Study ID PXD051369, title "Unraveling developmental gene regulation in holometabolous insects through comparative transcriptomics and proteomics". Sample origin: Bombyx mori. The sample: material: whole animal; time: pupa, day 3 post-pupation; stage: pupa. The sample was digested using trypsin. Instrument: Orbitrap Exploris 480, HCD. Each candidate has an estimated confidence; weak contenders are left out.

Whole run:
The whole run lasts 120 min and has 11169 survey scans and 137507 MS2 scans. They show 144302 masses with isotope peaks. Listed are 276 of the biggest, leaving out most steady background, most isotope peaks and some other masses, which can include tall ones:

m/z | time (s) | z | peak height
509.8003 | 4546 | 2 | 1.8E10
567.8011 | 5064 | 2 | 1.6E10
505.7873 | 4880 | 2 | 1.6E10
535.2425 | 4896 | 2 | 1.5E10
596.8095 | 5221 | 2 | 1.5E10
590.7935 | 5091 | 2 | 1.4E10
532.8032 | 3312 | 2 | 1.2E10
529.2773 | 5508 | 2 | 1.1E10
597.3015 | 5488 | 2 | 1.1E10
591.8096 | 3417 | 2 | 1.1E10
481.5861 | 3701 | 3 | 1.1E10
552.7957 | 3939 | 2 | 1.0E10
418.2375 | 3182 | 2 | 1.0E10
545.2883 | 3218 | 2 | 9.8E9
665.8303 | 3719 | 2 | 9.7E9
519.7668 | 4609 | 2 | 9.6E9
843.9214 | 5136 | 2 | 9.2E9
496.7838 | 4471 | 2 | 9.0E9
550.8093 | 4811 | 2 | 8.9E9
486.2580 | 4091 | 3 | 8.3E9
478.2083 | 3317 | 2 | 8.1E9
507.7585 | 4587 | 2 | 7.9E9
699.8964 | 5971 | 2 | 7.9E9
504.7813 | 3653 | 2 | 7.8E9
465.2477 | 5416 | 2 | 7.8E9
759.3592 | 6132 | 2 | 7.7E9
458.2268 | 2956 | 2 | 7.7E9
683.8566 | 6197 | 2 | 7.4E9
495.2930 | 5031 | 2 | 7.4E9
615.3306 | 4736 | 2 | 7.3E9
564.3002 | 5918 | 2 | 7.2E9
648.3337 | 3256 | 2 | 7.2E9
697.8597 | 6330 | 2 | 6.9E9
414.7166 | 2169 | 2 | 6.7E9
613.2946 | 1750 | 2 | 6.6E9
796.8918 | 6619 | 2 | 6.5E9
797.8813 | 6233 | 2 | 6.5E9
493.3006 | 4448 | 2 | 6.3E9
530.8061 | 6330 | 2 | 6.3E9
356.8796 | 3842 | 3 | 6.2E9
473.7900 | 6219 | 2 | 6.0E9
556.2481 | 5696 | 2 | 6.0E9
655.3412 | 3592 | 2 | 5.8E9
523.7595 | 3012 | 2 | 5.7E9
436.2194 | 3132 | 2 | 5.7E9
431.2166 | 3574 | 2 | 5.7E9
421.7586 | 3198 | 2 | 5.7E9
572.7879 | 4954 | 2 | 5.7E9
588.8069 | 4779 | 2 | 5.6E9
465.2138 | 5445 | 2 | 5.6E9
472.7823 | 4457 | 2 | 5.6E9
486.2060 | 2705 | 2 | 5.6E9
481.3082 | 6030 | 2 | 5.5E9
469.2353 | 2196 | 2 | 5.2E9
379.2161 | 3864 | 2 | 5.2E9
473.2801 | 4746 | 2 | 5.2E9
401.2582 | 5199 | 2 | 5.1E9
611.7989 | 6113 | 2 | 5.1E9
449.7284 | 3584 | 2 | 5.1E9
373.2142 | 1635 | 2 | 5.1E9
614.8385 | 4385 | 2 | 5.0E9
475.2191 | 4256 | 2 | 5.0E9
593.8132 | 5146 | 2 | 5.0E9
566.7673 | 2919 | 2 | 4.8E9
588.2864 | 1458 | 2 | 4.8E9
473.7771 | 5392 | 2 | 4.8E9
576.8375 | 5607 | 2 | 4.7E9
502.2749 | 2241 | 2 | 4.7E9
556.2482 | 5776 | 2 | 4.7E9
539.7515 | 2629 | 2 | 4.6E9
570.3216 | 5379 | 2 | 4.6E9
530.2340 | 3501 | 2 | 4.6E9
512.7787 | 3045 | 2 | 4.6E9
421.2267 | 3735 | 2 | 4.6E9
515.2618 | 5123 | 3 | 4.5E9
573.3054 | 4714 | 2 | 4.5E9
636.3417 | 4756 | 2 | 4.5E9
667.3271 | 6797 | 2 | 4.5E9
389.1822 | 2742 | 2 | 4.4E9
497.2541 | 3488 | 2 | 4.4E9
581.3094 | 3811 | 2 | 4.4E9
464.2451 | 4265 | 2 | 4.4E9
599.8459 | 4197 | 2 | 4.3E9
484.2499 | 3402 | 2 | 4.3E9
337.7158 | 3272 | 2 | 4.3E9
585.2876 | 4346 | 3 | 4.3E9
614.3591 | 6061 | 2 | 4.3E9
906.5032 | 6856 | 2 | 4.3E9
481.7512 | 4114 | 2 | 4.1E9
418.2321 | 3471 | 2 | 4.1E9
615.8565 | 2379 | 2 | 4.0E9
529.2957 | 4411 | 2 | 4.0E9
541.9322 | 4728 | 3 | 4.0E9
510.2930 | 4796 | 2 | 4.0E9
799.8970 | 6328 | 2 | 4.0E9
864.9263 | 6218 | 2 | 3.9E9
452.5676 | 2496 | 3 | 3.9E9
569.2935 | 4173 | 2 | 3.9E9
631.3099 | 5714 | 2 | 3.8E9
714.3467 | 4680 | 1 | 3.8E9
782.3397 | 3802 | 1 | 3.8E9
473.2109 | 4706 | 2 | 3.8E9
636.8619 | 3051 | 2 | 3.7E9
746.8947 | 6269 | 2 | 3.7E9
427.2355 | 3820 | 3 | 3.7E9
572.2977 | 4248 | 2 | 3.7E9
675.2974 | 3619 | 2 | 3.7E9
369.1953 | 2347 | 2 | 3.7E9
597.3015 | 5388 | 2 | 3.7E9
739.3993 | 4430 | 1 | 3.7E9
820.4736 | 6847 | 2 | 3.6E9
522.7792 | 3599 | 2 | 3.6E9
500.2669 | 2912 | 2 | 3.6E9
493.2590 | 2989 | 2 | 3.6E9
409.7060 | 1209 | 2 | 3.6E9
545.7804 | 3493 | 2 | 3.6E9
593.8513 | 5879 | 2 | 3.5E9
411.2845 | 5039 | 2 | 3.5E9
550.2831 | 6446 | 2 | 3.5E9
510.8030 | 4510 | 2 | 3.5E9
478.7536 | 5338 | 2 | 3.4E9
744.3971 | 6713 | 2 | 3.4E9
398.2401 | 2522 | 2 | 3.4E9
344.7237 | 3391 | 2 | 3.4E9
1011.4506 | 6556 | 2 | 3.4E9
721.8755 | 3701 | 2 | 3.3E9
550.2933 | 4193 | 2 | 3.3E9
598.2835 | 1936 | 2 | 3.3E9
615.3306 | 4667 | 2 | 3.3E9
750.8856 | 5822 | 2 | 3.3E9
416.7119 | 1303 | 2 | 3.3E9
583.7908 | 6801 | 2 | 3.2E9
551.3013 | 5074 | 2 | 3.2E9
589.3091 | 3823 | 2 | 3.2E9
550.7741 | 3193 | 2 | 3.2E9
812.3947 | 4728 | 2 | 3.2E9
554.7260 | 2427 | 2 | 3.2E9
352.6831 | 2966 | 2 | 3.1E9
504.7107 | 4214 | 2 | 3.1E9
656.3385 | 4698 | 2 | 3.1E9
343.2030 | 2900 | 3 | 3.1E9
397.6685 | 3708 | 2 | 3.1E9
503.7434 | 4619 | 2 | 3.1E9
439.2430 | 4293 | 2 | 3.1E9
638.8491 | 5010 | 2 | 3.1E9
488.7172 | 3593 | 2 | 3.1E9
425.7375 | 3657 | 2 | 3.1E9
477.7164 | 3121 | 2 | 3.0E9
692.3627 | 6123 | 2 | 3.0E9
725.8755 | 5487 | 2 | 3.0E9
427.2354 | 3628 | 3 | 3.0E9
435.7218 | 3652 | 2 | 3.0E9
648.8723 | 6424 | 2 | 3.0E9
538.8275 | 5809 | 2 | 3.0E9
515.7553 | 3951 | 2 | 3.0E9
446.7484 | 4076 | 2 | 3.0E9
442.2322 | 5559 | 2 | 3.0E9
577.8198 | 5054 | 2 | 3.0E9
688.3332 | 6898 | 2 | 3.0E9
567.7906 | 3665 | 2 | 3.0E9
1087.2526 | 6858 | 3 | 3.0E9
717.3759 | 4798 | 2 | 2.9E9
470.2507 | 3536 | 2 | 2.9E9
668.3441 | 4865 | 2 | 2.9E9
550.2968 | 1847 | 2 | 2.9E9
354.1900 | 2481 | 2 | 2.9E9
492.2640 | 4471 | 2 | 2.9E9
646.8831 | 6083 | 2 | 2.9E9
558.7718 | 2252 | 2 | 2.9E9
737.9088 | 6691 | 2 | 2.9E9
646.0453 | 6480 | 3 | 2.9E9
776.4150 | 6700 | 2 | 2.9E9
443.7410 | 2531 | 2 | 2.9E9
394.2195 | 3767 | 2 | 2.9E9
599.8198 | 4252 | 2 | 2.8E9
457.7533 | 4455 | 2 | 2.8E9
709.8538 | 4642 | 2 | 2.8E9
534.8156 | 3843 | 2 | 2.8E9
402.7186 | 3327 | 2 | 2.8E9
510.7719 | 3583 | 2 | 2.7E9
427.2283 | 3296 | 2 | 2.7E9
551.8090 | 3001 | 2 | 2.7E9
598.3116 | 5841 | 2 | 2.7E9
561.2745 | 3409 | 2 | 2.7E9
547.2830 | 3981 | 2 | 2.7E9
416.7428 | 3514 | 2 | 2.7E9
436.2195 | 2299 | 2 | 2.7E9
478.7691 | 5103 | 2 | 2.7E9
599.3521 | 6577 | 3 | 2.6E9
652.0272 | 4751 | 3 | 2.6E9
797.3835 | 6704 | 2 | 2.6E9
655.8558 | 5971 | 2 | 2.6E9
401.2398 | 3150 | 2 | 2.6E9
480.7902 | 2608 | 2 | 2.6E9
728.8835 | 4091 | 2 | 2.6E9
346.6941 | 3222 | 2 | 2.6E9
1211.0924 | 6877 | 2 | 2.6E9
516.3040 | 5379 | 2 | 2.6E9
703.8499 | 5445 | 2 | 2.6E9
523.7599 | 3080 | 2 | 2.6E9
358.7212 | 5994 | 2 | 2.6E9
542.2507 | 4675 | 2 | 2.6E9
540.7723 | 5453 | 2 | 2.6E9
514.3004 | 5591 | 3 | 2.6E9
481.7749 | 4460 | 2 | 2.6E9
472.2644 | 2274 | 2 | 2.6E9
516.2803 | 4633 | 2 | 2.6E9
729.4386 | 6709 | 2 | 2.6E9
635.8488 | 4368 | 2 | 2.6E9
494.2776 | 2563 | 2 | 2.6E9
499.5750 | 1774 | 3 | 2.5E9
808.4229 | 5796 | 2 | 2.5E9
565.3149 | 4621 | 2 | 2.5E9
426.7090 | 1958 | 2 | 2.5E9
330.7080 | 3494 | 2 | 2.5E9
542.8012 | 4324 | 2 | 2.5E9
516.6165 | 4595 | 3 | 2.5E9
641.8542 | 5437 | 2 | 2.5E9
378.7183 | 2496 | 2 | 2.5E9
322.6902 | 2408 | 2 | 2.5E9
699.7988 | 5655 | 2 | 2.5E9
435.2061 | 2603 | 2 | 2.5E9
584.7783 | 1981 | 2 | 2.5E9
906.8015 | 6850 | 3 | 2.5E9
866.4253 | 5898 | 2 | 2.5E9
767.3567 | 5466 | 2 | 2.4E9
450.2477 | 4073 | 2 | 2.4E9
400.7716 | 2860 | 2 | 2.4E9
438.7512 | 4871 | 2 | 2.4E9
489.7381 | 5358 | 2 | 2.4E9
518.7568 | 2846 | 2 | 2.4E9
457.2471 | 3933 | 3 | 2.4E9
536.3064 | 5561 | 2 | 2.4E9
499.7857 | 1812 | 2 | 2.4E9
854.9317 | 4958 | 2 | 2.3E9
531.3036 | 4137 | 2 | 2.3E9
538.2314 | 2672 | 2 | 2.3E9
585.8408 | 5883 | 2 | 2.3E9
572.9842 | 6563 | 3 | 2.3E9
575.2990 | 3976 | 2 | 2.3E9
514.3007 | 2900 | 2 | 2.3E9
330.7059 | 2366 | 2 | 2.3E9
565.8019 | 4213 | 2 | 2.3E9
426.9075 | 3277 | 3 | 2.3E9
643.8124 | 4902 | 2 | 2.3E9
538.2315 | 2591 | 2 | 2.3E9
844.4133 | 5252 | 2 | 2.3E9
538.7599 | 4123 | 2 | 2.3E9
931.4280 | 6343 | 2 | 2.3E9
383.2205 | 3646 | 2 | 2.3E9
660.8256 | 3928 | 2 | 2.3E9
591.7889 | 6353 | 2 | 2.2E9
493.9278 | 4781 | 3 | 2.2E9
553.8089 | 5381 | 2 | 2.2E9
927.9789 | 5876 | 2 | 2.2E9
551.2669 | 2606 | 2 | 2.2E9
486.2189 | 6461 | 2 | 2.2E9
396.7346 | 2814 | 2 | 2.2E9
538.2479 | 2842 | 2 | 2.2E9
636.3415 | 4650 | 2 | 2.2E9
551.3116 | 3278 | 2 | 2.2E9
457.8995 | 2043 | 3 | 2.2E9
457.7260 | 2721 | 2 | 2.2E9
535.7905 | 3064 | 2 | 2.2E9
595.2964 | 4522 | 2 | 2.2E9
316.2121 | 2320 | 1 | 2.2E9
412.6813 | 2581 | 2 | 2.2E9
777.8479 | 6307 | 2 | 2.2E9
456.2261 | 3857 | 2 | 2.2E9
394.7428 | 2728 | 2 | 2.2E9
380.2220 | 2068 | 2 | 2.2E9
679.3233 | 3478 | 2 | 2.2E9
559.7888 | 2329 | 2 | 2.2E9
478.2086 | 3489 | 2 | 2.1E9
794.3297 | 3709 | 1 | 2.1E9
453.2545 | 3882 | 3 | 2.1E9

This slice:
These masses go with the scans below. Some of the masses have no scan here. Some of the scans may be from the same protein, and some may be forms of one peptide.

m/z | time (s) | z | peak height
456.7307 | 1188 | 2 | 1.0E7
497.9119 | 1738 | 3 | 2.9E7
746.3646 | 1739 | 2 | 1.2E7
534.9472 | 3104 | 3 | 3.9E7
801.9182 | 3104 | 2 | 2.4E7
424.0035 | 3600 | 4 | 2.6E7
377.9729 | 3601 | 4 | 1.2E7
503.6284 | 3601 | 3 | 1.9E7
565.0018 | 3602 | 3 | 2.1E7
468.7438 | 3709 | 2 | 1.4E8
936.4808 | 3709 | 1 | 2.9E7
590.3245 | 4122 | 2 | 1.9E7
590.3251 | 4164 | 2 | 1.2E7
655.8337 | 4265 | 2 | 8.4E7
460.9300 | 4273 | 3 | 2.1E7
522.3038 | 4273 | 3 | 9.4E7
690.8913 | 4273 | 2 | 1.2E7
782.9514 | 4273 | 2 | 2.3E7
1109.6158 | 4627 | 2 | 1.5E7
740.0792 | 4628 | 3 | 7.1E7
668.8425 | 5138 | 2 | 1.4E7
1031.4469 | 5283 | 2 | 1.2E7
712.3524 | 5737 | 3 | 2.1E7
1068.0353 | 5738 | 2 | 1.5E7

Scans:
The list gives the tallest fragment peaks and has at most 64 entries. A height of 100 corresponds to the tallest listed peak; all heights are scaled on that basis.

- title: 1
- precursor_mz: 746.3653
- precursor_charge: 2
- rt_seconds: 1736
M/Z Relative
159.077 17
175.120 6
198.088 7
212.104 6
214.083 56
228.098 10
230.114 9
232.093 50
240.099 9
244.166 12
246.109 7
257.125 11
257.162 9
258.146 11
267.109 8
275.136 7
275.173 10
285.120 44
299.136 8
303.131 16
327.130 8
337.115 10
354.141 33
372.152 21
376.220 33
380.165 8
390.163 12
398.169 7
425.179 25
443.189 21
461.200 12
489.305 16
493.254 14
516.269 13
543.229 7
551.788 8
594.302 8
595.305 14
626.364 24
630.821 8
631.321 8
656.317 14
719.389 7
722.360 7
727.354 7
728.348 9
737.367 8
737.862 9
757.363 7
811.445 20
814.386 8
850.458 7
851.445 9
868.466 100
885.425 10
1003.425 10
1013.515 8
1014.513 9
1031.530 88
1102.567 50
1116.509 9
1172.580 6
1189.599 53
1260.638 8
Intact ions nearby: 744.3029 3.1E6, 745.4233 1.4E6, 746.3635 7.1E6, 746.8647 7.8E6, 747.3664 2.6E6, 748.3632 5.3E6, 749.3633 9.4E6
Ions assigned:
y2	275.173
y3	376.220
y4	489.305
y5	626.364
y7	811.445
y8	868.466
y9	1031.530
y9²⁺	516.269
y10	1102.567
y10²⁺	551.788
y11	1189.599
y11²⁺	595.305
y12	1260.638
y12²⁺	630.821
b3	232.093
b4	303.131
b5	390.163
b6	461.200
b11	1003.425
b12	1116.509
y2-H2O	257.162
y2-NH3	258.146
y8-H2O	850.458
y8-NH3	851.445
y9-H2O	1013.515
y9-NH3	1014.513
y11-NH3	1172.580
b3-H2O	214.083
b4-H2O	285.120
b5-H2O	372.152
b6-H2O	443.189
a4	275.136
int. SA	159.077
int. TQ-H2O	212.104
int. SAS-H2O	228.098
int. TQ	230.114
int. SAS	246.109
y12²⁺ isotope	631.321
Likeliest peptide: SGSASAYGGQHLTQK
How sure: almost certain, 99%
Protein: Carboxylesterase (732947, Q1HQ05)

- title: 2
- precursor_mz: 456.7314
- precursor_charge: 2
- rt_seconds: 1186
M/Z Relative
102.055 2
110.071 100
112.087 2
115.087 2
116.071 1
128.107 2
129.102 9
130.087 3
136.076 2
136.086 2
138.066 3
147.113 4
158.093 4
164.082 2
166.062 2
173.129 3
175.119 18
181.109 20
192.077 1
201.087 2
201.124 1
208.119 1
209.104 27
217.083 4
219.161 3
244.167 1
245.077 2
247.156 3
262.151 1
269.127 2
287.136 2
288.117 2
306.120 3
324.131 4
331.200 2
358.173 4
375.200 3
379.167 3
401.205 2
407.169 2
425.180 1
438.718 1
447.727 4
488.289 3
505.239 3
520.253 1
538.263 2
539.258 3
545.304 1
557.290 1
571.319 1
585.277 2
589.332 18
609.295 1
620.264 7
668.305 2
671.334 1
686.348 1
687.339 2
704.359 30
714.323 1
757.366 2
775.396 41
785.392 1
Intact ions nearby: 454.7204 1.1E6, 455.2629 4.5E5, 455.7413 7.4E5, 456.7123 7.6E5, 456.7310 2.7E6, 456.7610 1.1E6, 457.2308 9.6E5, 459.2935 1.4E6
Ions assigned:
y1	175.119
y3	375.200
y4	488.289
y5	589.332
y6	704.359
y7	775.396
b2	209.104
b3	324.131
b4	425.180
b5	538.263
b6	609.295
y1-NH3	158.093
y2-NH3	287.136
y3-NH3	358.173
y5-H2O	571.319
y6-H2O	686.348
y6-NH3	687.339
b3-H2O	306.120
b4-H2O	407.169
b5-H2O	520.253
a2	181.109
precursor-H2O²⁺	447.727
int. AE	201.087
int. DT	217.083
int. ADT	288.117
int. ADTI	401.205
imm. E	102.055
imm. H	110.071
imm. R-NH3	112.087
Likeliest peptide: HADTIAER
How sure: almost certain, 99%
Protein: Carboxylesterase (732947, Q1HQ05)

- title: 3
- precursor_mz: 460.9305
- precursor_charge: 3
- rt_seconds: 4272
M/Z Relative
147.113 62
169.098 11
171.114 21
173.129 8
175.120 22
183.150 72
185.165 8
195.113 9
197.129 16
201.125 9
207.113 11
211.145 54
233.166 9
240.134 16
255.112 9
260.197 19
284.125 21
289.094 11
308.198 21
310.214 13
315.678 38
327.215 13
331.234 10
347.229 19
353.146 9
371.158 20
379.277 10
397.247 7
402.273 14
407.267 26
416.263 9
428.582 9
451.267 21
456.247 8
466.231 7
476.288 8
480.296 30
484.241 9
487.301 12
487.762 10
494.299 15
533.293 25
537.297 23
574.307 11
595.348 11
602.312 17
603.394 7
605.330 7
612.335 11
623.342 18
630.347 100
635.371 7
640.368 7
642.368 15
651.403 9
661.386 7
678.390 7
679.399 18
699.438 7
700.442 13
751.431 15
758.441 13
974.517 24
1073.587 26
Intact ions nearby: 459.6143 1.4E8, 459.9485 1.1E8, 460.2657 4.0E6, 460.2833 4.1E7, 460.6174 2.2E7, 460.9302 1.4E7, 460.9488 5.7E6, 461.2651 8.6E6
Ions assigned:
y1	147.113
y2	260.197
y3	347.229
y5	533.293
y6	630.347
y6²⁺	315.678
y7	758.441
y9	974.517
y9²⁺	487.762
y10	1073.587
y10²⁺	537.297
y12²⁺	642.368
y12³⁺	428.582
b2	195.113
b3	308.198
b4	407.267
b5	494.299
b6	623.342
b7	751.431
y6-H2O	612.335
b5-H2O	476.288
b6-H2O	605.330
a6	595.348
int. PA	169.098
int. SL-CO	173.129
int. PI-CO	183.150
int. SL	201.125
int. PI	211.145
int. PAD	284.125
int. PIV	310.214
int. PADS	371.158
int. PIVS	397.247
int. PADSL	484.241
Likeliest peptide: PPIVSEKPADSLK
How sure: almost certain, 99%
Protein: Carboxylesterase (732947, Q1HQ05)

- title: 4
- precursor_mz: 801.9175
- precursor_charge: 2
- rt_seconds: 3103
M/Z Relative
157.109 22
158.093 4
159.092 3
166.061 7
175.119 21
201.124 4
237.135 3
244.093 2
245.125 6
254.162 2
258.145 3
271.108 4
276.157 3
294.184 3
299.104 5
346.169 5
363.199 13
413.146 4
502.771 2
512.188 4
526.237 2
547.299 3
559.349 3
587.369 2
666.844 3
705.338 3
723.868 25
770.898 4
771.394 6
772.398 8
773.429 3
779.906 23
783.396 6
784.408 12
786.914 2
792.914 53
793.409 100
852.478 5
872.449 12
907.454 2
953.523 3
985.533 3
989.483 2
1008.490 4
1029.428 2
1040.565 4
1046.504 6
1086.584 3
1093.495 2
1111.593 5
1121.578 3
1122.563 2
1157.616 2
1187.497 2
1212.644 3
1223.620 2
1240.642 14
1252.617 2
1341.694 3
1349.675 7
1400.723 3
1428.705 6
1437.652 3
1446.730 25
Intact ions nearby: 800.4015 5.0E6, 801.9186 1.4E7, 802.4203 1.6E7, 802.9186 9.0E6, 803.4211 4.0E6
Ions assigned:
y1	175.119
y3	363.199
y9	907.454
y10	1008.490
y11	1121.578
y12	1252.617
y13	1349.675
y14	1446.730
y14²⁺	723.868
b2	254.162
b8	852.478
b9	953.523
b10	1040.565
b11	1111.593
b12	1240.642
b13	1341.694
b14	1428.705
y1-H2O	157.109
y1-NH3	158.093
y2-NH3	245.125
y3-NH3	346.169
b2-NH3	237.135
b11-H2O²⁺	547.299
b12-NH3	1223.620
a12	1212.644
a14	1400.723
precursor-H2O²⁺	792.914
precursor-NH3²⁺	793.409
int. VT	201.124
int. TGV	258.145
Likeliest peptide: RPPMLTGVTSAETSR
How sure: almost certain, 99%
Protein: Carboxylesterase (732947, Q1HQ05)

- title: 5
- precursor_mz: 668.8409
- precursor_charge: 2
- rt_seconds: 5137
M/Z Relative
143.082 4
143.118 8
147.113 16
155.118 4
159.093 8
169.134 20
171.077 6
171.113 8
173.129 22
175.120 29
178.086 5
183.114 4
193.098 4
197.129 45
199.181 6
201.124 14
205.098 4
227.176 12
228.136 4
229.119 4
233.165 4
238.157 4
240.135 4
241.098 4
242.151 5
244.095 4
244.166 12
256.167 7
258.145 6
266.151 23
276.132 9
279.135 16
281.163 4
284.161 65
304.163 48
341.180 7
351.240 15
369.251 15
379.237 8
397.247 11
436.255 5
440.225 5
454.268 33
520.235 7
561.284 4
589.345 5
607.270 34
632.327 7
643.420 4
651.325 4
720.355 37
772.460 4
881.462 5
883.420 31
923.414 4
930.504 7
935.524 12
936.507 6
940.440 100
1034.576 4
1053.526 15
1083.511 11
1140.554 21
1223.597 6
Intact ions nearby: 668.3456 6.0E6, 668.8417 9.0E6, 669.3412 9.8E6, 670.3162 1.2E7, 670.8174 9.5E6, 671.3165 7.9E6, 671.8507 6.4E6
Ions assigned:
y1	175.120
y2	304.163
y4	520.235
y5	607.270
y6	720.355
y7	883.420
y8	940.440
y9	1053.526
y10	1140.554
b2	197.129
b3	284.161
b4	397.247
b5	454.268
y8-NH3	923.414
b3-H2O	266.151
b4-H2O	379.237
b5-H2O	436.255
a2	169.134
a3	256.167
a4	369.251
int. LG-CO	143.118
int. LG	171.113
int. SL-CO	173.129
int. SL-H2O	183.114
int. SL	201.124
int. GSL-H2O	240.135
int. GSL	258.145
Likeliest peptide: [Delta:H(2)C(2)]-LGSLGYLSTDER
How sure: more likely than not, 70%
Protein: Carboxylesterase (732947, Q1HQ05), if the peptide is right

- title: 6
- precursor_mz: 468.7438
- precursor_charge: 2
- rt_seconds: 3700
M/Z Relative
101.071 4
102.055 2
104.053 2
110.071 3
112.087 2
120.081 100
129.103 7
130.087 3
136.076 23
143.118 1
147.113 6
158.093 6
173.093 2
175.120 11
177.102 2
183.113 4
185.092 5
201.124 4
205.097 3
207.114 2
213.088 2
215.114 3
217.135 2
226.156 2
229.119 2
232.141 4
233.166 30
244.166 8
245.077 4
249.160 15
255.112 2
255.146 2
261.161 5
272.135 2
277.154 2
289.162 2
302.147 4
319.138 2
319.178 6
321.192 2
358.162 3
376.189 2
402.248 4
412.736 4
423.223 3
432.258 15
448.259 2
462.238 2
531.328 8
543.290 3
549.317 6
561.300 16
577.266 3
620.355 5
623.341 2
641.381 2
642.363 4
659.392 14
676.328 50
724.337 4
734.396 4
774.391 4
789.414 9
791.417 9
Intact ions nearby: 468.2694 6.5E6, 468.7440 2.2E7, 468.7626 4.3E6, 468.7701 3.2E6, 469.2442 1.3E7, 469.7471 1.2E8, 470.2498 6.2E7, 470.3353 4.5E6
Ions assigned:
y1	175.120
y2	232.141
y4	432.258
y5	561.300
y6	676.328
y7	789.414
b2	261.161
b3	376.189
y1-NH3	158.093
y2-NH3	215.114
y3-NH3	302.147
y5-H2O	543.290
a2	233.166
int. IS-H2O	183.113
int. IS	201.124
int. LD	229.119
int. DE	245.077
int. LDE	358.162
imm. E	102.055
imm. R-NH3	112.087
imm. F	120.081
Likeliest peptide: FLDEISGR
How sure: almost certain, 99%
Protein: Carboxylesterase (732947, Q1HQ05)

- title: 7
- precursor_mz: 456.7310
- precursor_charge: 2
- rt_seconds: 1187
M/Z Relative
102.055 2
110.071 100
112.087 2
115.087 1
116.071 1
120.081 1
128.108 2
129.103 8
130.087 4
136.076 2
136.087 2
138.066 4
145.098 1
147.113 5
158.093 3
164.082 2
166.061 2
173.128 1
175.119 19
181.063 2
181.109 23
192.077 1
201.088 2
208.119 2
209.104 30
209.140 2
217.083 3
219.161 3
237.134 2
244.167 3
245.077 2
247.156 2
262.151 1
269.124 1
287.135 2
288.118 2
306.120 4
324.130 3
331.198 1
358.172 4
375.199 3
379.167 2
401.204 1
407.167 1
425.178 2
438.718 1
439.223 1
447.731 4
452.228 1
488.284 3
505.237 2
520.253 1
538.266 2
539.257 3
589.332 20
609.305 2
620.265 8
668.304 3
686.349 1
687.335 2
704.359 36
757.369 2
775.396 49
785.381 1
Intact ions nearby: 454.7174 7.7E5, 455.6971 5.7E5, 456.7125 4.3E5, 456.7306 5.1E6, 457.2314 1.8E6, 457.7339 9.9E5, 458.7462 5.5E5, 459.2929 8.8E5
The same precursor as scan 2 and at about the same time. The peaks in common include that scan's b5, b6, y1, y3, y4, y5, y6 and y7.
Ions assigned:
y1	175.119
y3	375.199
y4	488.284
y5	589.332
y6	704.359
y7	775.396
b2	209.104
b3	324.130
b4	425.178
b5	538.266
b6	609.305
y1-NH3	158.093
y2-NH3	287.135
y3-NH3	358.172
y6-H2O	686.349
y6-NH3	687.335
b3-H2O	306.120
b4-H2O	407.167
b5-H2O	520.253
a2	181.109
precursor-H2O²⁺	447.731
int. AE	201.088
int. DT	217.083
int. ADT	288.118
int. ADTI	401.204
imm. E	102.055
imm. H	110.071
imm. R-NH3	112.087
Likeliest peptide: HADTIAER
How sure: almost certain, 99%
Protein: Carboxylesterase (732947, Q1HQ05)

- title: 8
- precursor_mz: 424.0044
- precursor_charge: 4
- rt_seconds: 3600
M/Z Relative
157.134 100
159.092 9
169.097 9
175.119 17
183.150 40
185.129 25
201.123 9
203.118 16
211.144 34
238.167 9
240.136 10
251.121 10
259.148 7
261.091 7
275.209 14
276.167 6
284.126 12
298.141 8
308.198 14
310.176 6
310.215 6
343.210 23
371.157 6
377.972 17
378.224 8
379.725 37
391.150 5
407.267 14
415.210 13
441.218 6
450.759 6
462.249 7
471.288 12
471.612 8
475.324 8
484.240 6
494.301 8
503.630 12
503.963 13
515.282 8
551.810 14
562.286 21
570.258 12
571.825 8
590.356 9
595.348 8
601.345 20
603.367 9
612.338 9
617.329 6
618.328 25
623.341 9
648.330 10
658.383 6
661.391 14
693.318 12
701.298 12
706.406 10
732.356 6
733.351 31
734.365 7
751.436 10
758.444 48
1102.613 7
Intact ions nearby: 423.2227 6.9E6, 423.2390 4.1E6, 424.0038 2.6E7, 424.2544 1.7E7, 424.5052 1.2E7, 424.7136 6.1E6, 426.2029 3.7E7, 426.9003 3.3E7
Ions assigned:
y2	275.209
y4	475.324
y4²⁺	238.167
y5	590.356
y6	661.391
y7	758.444
y7²⁺	379.725
y10	1102.613
y10²⁺	551.810
y11²⁺	601.345
y14³⁺	503.630
y14⁴⁺	377.972
b2	185.129
a2	157.134
int. PAD	284.126
int. LPP	308.198
int. PIV	310.215
int. PADS	371.157
int. PPIV	407.267
int. PADSL	484.240
int. PPIVS	494.301
int. PADSLK	612.338
int. PPIVSE	623.341
y14⁴⁺ isotope	378.224
y14³⁺ isotope	503.963
Likeliest peptide: ALPPIVSEKPADSLKK
How sure: almost certain, 99%
Protein: Carboxylesterase (732947, Q1HQ05)

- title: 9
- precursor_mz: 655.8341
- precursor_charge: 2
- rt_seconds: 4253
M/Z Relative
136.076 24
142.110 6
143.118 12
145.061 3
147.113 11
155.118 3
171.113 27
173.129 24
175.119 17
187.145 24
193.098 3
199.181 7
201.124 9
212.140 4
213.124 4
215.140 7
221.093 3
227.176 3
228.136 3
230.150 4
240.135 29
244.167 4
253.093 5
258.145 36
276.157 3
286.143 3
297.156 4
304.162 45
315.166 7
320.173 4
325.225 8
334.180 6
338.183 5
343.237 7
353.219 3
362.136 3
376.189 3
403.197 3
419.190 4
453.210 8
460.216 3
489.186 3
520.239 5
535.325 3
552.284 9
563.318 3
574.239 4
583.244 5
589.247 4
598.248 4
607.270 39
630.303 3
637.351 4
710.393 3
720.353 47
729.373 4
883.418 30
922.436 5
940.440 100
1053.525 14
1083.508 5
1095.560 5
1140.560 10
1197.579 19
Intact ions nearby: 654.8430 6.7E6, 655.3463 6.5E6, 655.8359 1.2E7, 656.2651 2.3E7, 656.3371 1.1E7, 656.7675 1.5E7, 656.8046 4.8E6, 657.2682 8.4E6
Ions assigned:
y1	175.119
y2	304.162
y3	419.190
y4	520.239
y5	607.270
y6	720.353
y7	883.418
y8	940.440
y9	1053.525
y10	1140.560
y11	1197.579
b2	171.113
b3	258.145
y8-H2O	922.436
b3-H2O	240.135
b4-H2O	353.219
a2	143.118
a3	230.150
int. GS	145.061
int. SL-CO	173.129
int. GY-CO	193.098
int. SL	201.124
int. GY	221.093
int. GSLG	315.166
int. LGY	334.180
imm. Y	136.076
Likeliest peptide: LGSLGYLSTDER
How sure: almost certain, 99%
Protein: Carboxylesterase (732947, Q1HQ05)

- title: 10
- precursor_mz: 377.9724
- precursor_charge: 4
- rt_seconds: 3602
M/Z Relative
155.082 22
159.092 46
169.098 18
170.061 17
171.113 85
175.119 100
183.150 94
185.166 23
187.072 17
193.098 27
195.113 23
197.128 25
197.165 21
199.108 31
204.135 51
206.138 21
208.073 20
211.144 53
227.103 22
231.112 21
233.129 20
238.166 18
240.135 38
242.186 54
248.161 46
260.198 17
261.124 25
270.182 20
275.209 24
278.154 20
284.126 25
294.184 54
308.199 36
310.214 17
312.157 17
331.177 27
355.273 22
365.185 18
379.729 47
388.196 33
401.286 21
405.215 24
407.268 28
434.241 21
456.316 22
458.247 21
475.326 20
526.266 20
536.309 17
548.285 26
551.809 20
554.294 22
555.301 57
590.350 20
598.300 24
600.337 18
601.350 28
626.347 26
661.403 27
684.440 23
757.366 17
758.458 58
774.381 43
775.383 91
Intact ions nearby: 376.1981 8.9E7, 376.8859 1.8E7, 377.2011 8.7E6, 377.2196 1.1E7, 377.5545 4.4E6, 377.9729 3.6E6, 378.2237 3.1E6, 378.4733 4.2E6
Against scan 3, the neutral mass is about 128.09 Da heavier. Recurring here: scan 3's b2, b3 and b4. Shifted by that mass, divided by the ion's charge: scan 3's y1 to 275.209 (y2 here), y3 to 475.326 (y4 here), y6²⁺ to 379.729 (y7²⁺ here), y9²⁺ to 551.809 (y10²⁺ here), y10²⁺ to 601.350 (y11²⁺ here).
Ions assigned:
y2	275.209
y4	475.326
y4²⁺	238.166
y5	590.350
y7²⁺	379.729
y10²⁺	551.809
y11²⁺	601.350
b2	195.113
b3	308.199
b4	407.268
Likeliest peptide: PPIVSEKPADSLKK
How sure: highly likely, 85%
Protein: Carboxylesterase (732947, Q1HQ05)

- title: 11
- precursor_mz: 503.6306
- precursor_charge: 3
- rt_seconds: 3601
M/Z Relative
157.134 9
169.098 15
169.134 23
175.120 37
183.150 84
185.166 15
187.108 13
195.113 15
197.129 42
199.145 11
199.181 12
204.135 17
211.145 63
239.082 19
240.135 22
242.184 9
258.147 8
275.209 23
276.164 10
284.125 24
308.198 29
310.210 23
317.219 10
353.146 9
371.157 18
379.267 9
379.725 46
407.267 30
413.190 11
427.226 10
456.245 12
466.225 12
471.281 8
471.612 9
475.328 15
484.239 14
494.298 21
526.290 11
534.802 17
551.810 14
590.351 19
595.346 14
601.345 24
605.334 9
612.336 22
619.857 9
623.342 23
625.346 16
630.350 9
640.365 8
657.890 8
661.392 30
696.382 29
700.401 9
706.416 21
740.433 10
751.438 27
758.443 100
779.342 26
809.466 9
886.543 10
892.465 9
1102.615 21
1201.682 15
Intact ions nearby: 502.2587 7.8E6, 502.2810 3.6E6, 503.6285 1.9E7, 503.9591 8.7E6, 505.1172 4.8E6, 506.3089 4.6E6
Same neutral mass as scan 10, at another charge and at about the same time. Shared peaks include that scan's b3, b4, y2, y4, y5, y7²⁺, y10²⁺ and y11²⁺.
Ions assigned:
y2	275.209
y4	475.328
y5	590.351
y6	661.392
y7	758.443
y7²⁺	379.725
y8	886.543
y10	1102.615
y10²⁺	551.810
y11	1201.682
y11²⁺	601.345
y12²⁺	657.890
y13²⁺	706.416
y13³⁺	471.281
b2	195.113
b3	308.198
b4	407.267
b5	494.298
b6	623.342
b7	751.438
y7-H2O	740.433
b6-H2O	605.334
a6	595.346
int. PAD	284.125
int. PADS	371.157
int. PADSL	484.239
int. PIVSE	526.290
int. PADSLK	612.336
y13³⁺ isotope	471.612
Likeliest peptide: PPIVSEKPADSLKK
How sure: almost certain, 99%
Protein: Carboxylesterase (732947, Q1HQ05)

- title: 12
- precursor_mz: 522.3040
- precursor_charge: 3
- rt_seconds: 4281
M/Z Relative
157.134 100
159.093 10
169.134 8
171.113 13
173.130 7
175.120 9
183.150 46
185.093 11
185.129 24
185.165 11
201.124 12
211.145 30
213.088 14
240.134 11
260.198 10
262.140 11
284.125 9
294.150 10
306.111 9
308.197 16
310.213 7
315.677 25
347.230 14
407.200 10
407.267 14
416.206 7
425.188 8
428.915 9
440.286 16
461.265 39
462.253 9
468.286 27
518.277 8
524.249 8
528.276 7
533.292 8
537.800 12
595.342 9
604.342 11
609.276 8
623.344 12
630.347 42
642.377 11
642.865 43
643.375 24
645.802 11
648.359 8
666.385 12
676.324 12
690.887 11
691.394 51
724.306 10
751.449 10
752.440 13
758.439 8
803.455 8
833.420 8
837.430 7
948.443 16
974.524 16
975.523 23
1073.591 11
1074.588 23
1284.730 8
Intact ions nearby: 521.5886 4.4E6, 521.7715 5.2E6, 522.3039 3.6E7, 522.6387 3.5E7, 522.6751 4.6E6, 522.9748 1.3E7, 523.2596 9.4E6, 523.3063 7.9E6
Relative to scan 8, the neutral mass is about 128.10 Da lighter. Shared peaks include scan 8's b2. Moved by the same mass, divided by the ion's charge: that scan's y4 to 347.230 (y3 here), y5 to 462.253 (y4 here), y6 to 533.292 (y5 here), y7 to 630.347 (y6 here), y7²⁺ to 315.677 (y6²⁺ here).
Ions assigned:
y2	260.198
y3	347.230
y4	462.253
y5	533.292
y6	630.347
y6²⁺	315.677
y7	758.439
y9	974.524
y10	1073.591
y13²⁺	690.887
b2	185.129
b9²⁺	468.286
a2	157.134
int. PAD	284.125
int. LPP	308.197
int. PIV	310.213
int. PPIV	407.267
int. PPIVSE	623.344
Likeliest peptide: ALPPIVSEKPADSLK
How sure: almost certain, 99%
Protein: Carboxylesterase (732947, Q1HQ05)

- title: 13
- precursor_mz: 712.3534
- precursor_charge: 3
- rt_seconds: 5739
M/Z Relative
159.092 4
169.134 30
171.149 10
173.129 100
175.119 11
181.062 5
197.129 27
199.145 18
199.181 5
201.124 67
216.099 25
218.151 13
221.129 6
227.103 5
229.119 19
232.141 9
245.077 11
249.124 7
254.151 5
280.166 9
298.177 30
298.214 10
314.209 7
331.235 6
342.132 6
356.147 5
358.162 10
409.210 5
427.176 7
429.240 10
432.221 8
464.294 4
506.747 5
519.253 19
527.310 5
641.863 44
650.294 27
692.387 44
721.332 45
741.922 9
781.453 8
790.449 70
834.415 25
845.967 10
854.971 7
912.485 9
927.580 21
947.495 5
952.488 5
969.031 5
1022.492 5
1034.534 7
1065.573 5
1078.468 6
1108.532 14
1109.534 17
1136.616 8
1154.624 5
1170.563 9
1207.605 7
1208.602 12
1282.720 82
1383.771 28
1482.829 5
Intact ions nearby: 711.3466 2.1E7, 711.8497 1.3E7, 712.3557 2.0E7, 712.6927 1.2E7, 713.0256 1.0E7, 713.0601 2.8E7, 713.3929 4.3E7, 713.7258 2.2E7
Ions assigned:
y1	175.119
y2	232.141
y4	432.221
y5	519.253
y6	650.294
y7	721.332
y8	834.415
y9	947.495
y10	1034.534
b2	199.145
b3	298.214
b14-H2O	1170.563
a2	171.149
Likeliest peptide: VVVMGQGSGGSAASLLAMSAEGR
How sure: highly likely, 90%
Protein: Carboxylesterase (732947, Q1HQ05)
Probable second peptide in the scan: SLLDEPVTPEEPRPFVLAK, 3+, precursor 713.06. Ions: b2 201.124, y2 218.151, b3 314.209, y3 331.235, y8 927.580, y11 1282.720, y12 1383.771, y13 1482.829

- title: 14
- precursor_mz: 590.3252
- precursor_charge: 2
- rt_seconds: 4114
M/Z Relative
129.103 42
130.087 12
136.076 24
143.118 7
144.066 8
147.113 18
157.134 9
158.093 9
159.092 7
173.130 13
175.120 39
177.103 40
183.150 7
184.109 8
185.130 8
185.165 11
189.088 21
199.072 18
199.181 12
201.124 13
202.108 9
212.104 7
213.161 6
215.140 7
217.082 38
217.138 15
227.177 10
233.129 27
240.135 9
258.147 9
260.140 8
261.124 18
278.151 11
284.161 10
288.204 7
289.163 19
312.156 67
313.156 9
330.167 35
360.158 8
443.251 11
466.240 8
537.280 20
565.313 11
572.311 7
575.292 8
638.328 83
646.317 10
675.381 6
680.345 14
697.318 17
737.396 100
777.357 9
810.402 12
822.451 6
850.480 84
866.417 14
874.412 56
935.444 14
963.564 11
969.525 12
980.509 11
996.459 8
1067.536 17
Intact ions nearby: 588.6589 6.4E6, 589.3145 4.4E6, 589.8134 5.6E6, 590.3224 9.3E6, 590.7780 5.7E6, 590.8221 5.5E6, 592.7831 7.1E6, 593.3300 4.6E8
Ions assigned:
y1	175.120
y3	466.240
y4	537.280
y5	638.328
y6	737.396
y7	850.480
y8	963.564
b2	217.082
b3	330.167
b4	443.251
y1-NH3	158.093
b2-H2O	199.072
b3-H2O	312.156
a2	189.088
int. VT-CO	173.130
int. LV-CO	185.165
int. IL-CO	199.181
int. VT	201.124
int. LV	213.161
int. TI	215.140
int. IL	227.177
imm. Y	136.076
Likeliest peptide: DTILVTAQYR
How sure: almost certain, 99%
Protein: Carboxylesterase (732947, Q1HQ05)

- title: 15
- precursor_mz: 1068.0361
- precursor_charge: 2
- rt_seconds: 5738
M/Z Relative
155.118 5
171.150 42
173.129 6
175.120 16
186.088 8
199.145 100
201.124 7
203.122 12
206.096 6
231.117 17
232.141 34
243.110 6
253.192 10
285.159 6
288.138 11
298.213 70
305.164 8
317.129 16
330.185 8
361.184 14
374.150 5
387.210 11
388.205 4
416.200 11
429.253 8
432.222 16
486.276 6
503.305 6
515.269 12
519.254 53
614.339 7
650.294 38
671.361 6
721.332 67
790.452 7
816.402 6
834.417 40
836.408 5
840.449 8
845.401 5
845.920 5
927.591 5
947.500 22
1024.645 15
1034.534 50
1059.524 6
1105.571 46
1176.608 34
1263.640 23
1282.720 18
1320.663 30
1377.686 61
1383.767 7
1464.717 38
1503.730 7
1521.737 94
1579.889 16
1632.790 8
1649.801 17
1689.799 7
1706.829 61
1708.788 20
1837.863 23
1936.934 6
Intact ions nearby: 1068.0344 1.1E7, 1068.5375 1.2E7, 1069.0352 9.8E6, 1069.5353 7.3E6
Same neutral mass as scan 13, at another charge and at about the same time. The peaks in common include that scan's y2, y4, y5, y6, y7, y8, y9 and y10.
Ions assigned:
y1	175.120
y2	232.141
y3	361.184
y4	432.222
y5	519.254
y6	650.294
y7	721.332
y8	834.417
y9	947.500
y10	1034.534
y11	1105.571
y12	1176.608
y13	1263.640
y14	1320.663
y15	1377.686
y16	1464.717
y17	1521.737
y18	1649.801
y19	1706.829
y20	1837.863
y21	1936.934
b2	199.145
b3	298.213
b4	429.253
b5	486.276
b6	614.339
b7	671.361
y8-H2O	816.402
y17-H2O	1503.730
y19-NH3	1689.799
y19-NH3²⁺	845.401
a2	171.150
precursor-NH3²⁺	1059.524
int. SL-CO	173.129
int. GQ	186.088
int. SL	201.124
int. VM-CO	203.122
int. VM	231.117
int. GQG	243.110
int. VMG	288.138
int. MGQ	317.129
int. VVM	330.185
int. MGQG	374.150
int. VVMG	387.210
int. VMGQ	416.200
Likeliest peptide: VVVMGQGSGGSAASLLAMSAEGR
How sure: almost certain, 99%
Protein: Carboxylesterase (732947, Q1HQ05)

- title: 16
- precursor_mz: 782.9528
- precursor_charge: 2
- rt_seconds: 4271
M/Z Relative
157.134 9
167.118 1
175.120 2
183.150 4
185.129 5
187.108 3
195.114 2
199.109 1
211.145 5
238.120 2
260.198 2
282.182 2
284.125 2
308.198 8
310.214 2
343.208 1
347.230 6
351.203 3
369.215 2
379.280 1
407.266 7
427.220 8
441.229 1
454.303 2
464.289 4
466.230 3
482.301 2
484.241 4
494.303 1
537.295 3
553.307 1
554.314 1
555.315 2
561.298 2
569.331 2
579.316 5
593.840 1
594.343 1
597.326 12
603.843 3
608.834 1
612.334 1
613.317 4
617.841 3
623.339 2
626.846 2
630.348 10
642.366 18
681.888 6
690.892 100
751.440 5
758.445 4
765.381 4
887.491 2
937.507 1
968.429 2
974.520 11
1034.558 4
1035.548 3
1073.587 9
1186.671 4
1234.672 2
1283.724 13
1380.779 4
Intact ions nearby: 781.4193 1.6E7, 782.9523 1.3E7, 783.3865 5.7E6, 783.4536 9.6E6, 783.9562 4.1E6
The same neutral mass as scan 12, in a different charge state and at about the same time. The peaks in common include that scan's b2, y2, y3, y6, y7, y9, y10 and y13²⁺.
Ions assigned:
y2	260.198
y3	347.230
y6	630.348
y7	758.445
y8	887.491
y9	974.520
y10	1073.587
y10²⁺	537.295
y11	1186.671
y11²⁺	593.840
y12	1283.724
y12²⁺	642.366
y13	1380.779
y13²⁺	690.892
b2	185.129
b3	282.182
y6-H2O	612.334
y6-NH3	613.317
y13-H2O²⁺	681.888
b2-H2O	167.118
a2	157.134
int. LP-CO	183.150
int. VS	187.108
int. PP	195.114
int. LP	211.145
int. PAD	284.125
int. LPP	308.198
int. PIV	310.214
int. PPIV	407.266
int. PADSL	484.241
int. PPIVSE	623.339
y11²⁺ isotope	594.343
Likeliest peptide: ALPPIVSEKPADSLK
How sure: almost certain, 99%
Protein: Carboxylesterase (732947, Q1HQ05)

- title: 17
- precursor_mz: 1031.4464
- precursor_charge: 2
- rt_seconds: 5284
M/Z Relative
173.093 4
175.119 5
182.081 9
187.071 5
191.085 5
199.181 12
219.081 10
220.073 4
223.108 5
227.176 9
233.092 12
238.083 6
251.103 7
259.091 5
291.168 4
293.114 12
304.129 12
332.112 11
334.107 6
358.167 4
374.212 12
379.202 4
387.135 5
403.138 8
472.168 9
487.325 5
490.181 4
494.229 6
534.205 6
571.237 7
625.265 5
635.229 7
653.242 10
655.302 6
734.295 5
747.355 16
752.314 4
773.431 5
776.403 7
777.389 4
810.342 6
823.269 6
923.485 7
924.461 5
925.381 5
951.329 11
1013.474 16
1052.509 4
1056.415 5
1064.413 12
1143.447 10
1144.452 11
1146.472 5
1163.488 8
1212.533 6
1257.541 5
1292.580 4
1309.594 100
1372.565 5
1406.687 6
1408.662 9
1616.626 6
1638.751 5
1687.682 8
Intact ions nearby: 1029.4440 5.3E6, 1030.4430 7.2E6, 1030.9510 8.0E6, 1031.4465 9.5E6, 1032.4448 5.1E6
Ions assigned:
y3	379.202
y4	494.229
y5	625.265
y7	810.342
y8	925.381
y9	1056.415
y10	1143.447
b2	227.176
b3	374.212
a2	199.181
y10 isotope	1144.452
Likeliest peptide: LIM[Oxidation]ADEDLSMDNAMDTMK at M+2
How sure: highly likely, 90%
Protein: Carboxylesterase (732947, Q1HQ05)

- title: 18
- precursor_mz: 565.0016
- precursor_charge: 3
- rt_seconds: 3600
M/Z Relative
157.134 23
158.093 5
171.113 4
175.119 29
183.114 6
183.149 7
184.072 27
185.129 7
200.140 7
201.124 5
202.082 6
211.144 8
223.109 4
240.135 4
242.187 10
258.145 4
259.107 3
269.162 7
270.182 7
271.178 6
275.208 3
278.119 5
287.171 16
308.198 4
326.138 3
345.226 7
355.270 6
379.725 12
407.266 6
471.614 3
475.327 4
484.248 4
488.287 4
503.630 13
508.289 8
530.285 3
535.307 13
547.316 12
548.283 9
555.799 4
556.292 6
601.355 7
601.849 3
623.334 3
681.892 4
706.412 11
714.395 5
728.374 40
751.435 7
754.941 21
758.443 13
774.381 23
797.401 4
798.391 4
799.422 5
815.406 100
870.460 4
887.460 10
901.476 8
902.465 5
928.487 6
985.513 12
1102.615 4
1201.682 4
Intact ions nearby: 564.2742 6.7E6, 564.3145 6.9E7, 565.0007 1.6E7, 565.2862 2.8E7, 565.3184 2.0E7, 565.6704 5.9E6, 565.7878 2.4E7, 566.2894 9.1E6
The same neutral mass as scan 8, at another charge and at about the same time. Shared peaks include that scan's b2, y2, y4, y7, y7²⁺, y10 and y14³⁺.
Ions assigned:
y2	275.208
y4	475.327
y7	758.443
y7²⁺	379.725
y9²⁺	508.289
y10	1102.615
y11	1201.682
y13²⁺	706.412
y14²⁺	754.941
y14³⁺	503.630
b2	185.129
a2	157.134
int. LPP	308.198
int. PPIV	407.266
Likeliest peptide: ALPPIVSEKPADSLKK
How sure: almost certain, 99%
Protein: Carboxylesterase (732947, Q1HQ05)

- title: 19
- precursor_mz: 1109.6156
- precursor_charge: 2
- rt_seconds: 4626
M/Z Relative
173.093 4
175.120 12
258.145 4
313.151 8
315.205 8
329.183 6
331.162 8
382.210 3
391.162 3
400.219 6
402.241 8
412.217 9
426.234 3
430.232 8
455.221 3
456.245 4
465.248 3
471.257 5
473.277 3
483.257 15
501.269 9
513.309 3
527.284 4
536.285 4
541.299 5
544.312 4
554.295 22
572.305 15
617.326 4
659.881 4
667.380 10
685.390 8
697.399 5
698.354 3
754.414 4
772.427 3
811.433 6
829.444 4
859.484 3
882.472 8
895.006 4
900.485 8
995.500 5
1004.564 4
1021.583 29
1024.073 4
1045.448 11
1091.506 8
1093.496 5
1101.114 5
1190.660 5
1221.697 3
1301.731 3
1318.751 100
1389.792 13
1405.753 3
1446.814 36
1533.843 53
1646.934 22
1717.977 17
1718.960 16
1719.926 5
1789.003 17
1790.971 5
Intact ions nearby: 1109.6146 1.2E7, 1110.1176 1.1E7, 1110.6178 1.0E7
Ions assigned:
y3	315.205
y5	541.299
y6	697.399
y10	1021.583
y12	1221.697
y13	1318.751
y13²⁺	659.881
y14	1389.792
y15	1446.814
y16	1533.843
y17	1646.934
y18	1717.977
y18²⁺	859.484
y19	1789.003
y19²⁺	895.006
b2	173.093
b4	331.162
b5	430.232
b6	501.269
b7	572.305
b8	685.390
b9	772.427
b10	829.444
b11	900.485
y4-H2O	426.234
y10-NH3	1004.564
y13-NH3	1301.731
b4-H2O	313.151
b5-H2O	412.217
b6-H2O	483.257
b7-H2O	554.295
b8-H2O	667.380
b9-H2O	754.414
b10-H2O	811.433
b11-H2O	882.472
a6	473.277
a7	544.312
precursor-NH3²⁺	1101.114
int. TGV	258.145
int. ATGV	329.183
Likeliest peptide: TATGVAALSGAPLSPGAVRPEPAK
How sure: almost certain, 99%
Protein: Carboxylesterase (732947, Q1HQ05)

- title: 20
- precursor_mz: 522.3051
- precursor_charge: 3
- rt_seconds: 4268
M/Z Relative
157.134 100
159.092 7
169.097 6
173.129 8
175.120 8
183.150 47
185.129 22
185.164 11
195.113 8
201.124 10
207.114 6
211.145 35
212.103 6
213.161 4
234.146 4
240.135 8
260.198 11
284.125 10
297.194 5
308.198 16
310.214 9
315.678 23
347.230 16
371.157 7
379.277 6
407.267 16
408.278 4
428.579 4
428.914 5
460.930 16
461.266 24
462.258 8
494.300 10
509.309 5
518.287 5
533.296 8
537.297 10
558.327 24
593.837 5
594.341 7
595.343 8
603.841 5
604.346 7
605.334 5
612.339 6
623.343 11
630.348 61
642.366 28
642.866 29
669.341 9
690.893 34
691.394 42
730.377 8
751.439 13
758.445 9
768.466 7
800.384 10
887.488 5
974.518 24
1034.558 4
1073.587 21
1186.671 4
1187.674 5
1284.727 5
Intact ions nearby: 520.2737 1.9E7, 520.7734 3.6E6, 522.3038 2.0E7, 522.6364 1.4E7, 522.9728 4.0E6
Same neutral mass as scan 16, in a different charge state and at about the same time. The peaks in common include that scan's y8, y9, y10, y10²⁺, y11, y11²⁺, y12²⁺ and y13²⁺.
Ions assigned:
y2	260.198
y3	347.230
y4	462.258
y5	533.296
y6	630.348
y6²⁺	315.678
y7	758.445
y8	887.488
y9	974.518
y10	1073.587
y10²⁺	537.297
y11	1186.671
y11²⁺	593.837
y12²⁺	642.366
y12³⁺	428.579
y13²⁺	690.893
y13³⁺	460.930
b2	185.129
y6-H2O	612.339
a2	157.134
int. PA	169.097
int. SL-CO	173.129
int. LP-CO	183.150
int. IV-CO	185.164
int. PP	195.113
int. SL	201.124
int. LP	211.145
int. IV	213.161
int. PAD	284.125
int. KPA	297.194
int. LPP	308.198
int. PIV	310.214
int. PADS	371.157
int. PPIV	407.267
int. PPIVS	494.300
int. PPIVSE	623.343
y12³⁺ isotope	428.914
y13³⁺ isotope	461.266
y11²⁺ isotope	594.341
y12²⁺ isotope	642.866
y13²⁺ isotope	691.394
y11 isotope	1187.674
Likeliest peptide: ALPPIVSEKPADSLK
How sure: almost certain, 99%
Protein: Carboxylesterase (732947, Q1HQ05)

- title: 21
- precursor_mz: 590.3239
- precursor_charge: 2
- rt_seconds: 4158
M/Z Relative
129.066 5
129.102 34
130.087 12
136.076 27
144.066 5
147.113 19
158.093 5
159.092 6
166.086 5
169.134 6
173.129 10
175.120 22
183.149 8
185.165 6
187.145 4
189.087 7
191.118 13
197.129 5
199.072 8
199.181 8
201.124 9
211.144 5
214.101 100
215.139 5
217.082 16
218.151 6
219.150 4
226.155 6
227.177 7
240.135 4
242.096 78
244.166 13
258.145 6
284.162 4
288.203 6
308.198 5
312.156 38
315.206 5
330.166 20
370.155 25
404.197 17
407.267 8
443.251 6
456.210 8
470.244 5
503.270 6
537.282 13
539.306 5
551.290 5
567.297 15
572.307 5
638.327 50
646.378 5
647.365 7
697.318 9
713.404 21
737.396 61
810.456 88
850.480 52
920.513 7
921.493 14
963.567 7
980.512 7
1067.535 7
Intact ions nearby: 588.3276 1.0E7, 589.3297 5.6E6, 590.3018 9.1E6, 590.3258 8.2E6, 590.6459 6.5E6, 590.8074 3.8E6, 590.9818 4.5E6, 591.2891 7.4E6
Same precursor as scan 14. Recurring here: scan 14's b3, b4, y1, y4, y5, y6, y7 and y8.
Ions assigned:
y1	175.120
y4	537.282
y5	638.327
y6	737.396
y7	850.480
y8	963.567
b2	217.082
b3	330.166
b4	443.251
y1-NH3	158.093
b2-H2O	199.072
b3-H2O	312.156
a2	189.087
imm. Y	136.076
Likeliest peptide: DTILVTAQYR
How sure: almost certain, 99%
Protein: Carboxylesterase (732947, Q1HQ05)

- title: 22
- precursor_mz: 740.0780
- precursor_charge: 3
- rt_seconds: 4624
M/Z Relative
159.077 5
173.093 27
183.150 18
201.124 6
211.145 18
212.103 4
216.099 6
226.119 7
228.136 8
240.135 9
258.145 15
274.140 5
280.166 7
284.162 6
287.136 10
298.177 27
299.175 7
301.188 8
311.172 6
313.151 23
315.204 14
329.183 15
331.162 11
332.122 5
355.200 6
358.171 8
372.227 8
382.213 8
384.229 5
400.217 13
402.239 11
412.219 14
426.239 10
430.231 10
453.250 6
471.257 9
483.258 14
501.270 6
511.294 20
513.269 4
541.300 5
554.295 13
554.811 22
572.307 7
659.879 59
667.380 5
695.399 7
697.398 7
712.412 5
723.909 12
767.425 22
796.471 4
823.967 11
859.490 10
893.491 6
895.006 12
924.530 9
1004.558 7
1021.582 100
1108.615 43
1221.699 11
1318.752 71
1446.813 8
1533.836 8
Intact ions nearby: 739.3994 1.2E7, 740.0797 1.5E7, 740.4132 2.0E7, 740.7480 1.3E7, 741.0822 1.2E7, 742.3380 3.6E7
Same neutral mass as scan 19, in a different charge state and at about the same time. The peaks in common include scan 19's y10, y12, y13, y13²⁺, y15, y16, y18²⁺ and y19²⁺.
Ions assigned:
y3	315.204
y5	541.300
y6	697.398
y7	796.471
y9	924.530
y10	1021.582
y10²⁺	511.294
y11	1108.615
y11²⁺	554.811
y12	1221.699
y13	1318.752
y13²⁺	659.879
y14²⁺	695.399
y15	1446.813
y15²⁺	723.909
y16	1533.836
y16²⁺	767.425
y17²⁺	823.967
y18²⁺	859.490
y19²⁺	895.006
b2	173.093
b3	274.140
b4	331.162
b5	430.231
b6	501.270
b7	572.307
y2-NH3	201.124
y3-NH3	298.177
y4-H2O	426.239
y10-NH3	1004.558
b4-H2O	313.151
b5-H2O	412.219
b6-H2O	483.258
b7-H2O	554.295
b8-H2O	667.380
a5	402.239
int. TG	159.077
int. PL-CO	183.150
int. PL	211.145
int. SGA	216.099
int. GAP	226.119
int. GVA	228.136
int. TGV-H2O	240.135
int. TGV	258.145
int. ATGV	329.183
int. LSPG	355.200
Likeliest peptide: TATGVAALSGAPLSPGAVRPEPAK
How sure: almost certain, 99%
Protein: Carboxylesterase (732947, Q1HQ05)

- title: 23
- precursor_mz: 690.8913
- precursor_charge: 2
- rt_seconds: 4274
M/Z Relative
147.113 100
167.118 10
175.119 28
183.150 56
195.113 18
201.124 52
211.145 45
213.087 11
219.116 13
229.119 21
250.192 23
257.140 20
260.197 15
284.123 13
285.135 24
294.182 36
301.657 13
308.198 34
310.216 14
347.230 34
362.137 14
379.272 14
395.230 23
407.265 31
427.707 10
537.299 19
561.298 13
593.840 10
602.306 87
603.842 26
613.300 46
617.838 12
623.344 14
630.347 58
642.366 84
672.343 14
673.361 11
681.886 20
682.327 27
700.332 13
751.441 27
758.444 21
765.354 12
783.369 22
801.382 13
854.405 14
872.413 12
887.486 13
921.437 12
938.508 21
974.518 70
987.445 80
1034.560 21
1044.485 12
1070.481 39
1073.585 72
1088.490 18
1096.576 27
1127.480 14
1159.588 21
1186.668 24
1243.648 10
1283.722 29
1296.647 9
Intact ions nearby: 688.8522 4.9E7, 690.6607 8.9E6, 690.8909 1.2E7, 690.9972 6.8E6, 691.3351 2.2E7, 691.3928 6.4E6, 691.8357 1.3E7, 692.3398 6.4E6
The same neutral mass as scan 3, in a different charge state and at about the same time. The peaks in common include scan 3's y2, y3, y6, y7, y9, y10, y10²⁺ and y12²⁺.
Ions assigned:
y1	147.113
y2	260.197
y3	347.230
y6	630.347
y7	758.444
y8	887.486
y9	974.518
y10	1073.585
y10²⁺	537.299
y11	1186.668
y11²⁺	593.840
y12	1283.722
y12²⁺	642.366
b2	195.113
b3	308.198
b4	407.265
b6	623.344
b7	751.441
b10	1034.560
b11²⁺	561.298
b12²⁺	617.838
a2	167.118
a4	379.272
precursor-H2O²⁺	681.886
int. PI-CO	183.150
int. SL	201.124
int. PI	211.145
int. PAD	284.123
Likeliest peptide: PPIVSEKPADSLK
How sure: almost certain, 99%
Protein: Carboxylesterase (732947, Q1HQ05)

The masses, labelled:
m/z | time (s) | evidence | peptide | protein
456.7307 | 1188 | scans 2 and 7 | HADTIAER | Carboxylesterase (Q1HQ05)
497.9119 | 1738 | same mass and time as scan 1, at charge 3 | SGSASAYGGQHLTQK | Carboxylesterase (Q1HQ05)
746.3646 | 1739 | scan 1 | SGSASAYGGQHLTQK | Carboxylesterase (Q1HQ05)
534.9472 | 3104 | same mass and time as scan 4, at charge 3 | RPPMLTGVTSAETSR | Carboxylesterase (Q1HQ05)
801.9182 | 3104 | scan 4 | RPPMLTGVTSAETSR | Carboxylesterase (Q1HQ05)
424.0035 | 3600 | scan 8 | ALPPIVSEKPADSLKK | Carboxylesterase (Q1HQ05)
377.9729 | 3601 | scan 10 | PPIVSEKPADSLKK | Carboxylesterase (Q1HQ05)
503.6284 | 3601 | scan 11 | PPIVSEKPADSLKK | Carboxylesterase (Q1HQ05)
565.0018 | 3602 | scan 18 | ALPPIVSEKPADSLKK | Carboxylesterase (Q1HQ05)
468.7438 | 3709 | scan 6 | FLDEISGR | Carboxylesterase (Q1HQ05)
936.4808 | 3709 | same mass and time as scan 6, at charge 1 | FLDEISGR | Carboxylesterase (Q1HQ05)
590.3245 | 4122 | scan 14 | DTILVTAQYR | Carboxylesterase (Q1HQ05)
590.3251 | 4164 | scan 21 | DTILVTAQYR | Carboxylesterase (Q1HQ05)
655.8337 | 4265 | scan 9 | LGSLGYLSTDER | Carboxylesterase (Q1HQ05)
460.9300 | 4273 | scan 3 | PPIVSEKPADSLK | Carboxylesterase (Q1HQ05)
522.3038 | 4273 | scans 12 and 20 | ALPPIVSEKPADSLK | Carboxylesterase (Q1HQ05)
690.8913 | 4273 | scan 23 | PPIVSEKPADSLK | Carboxylesterase (Q1HQ05)
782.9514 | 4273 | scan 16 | ALPPIVSEKPADSLK | Carboxylesterase (Q1HQ05)
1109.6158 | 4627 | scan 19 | TATGVAALSGAPLSPGAVRPEPAK | Carboxylesterase (Q1HQ05)
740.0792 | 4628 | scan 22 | TATGVAALSGAPLSPGAVRPEPAK | Carboxylesterase (Q1HQ05)
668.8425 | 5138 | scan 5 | [Delta:H(2)C(2)]-LGSLGYLSTDER (uncertain) | Carboxylesterase (Q1HQ05), if the peptide is right
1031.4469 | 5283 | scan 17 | LIM[Oxidation]ADEDLSMDNAMDTMK at M+2 | Carboxylesterase (Q1HQ05)
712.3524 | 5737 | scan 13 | VVVMGQGSGGSAASLLAMSAEGR | Carboxylesterase (Q1HQ05)
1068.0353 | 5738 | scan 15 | VVVMGQGSGGSAASLLAMSAEGR | Carboxylesterase (Q1HQ05)

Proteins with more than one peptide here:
- Scans 1, 2, 3, 4, 6, 7, 8, 9, 10, 11, 12, 13, 14, 15, 16, 17, 18, 19, 20, 21, 22 and 23: 13 peptides of Carboxylesterase (732947, Q1HQ05). These scans cover residues 144-180, 212-266, 289-314, 329-344 and 348-362 of its 691 residues. Scan 5 may belong here too.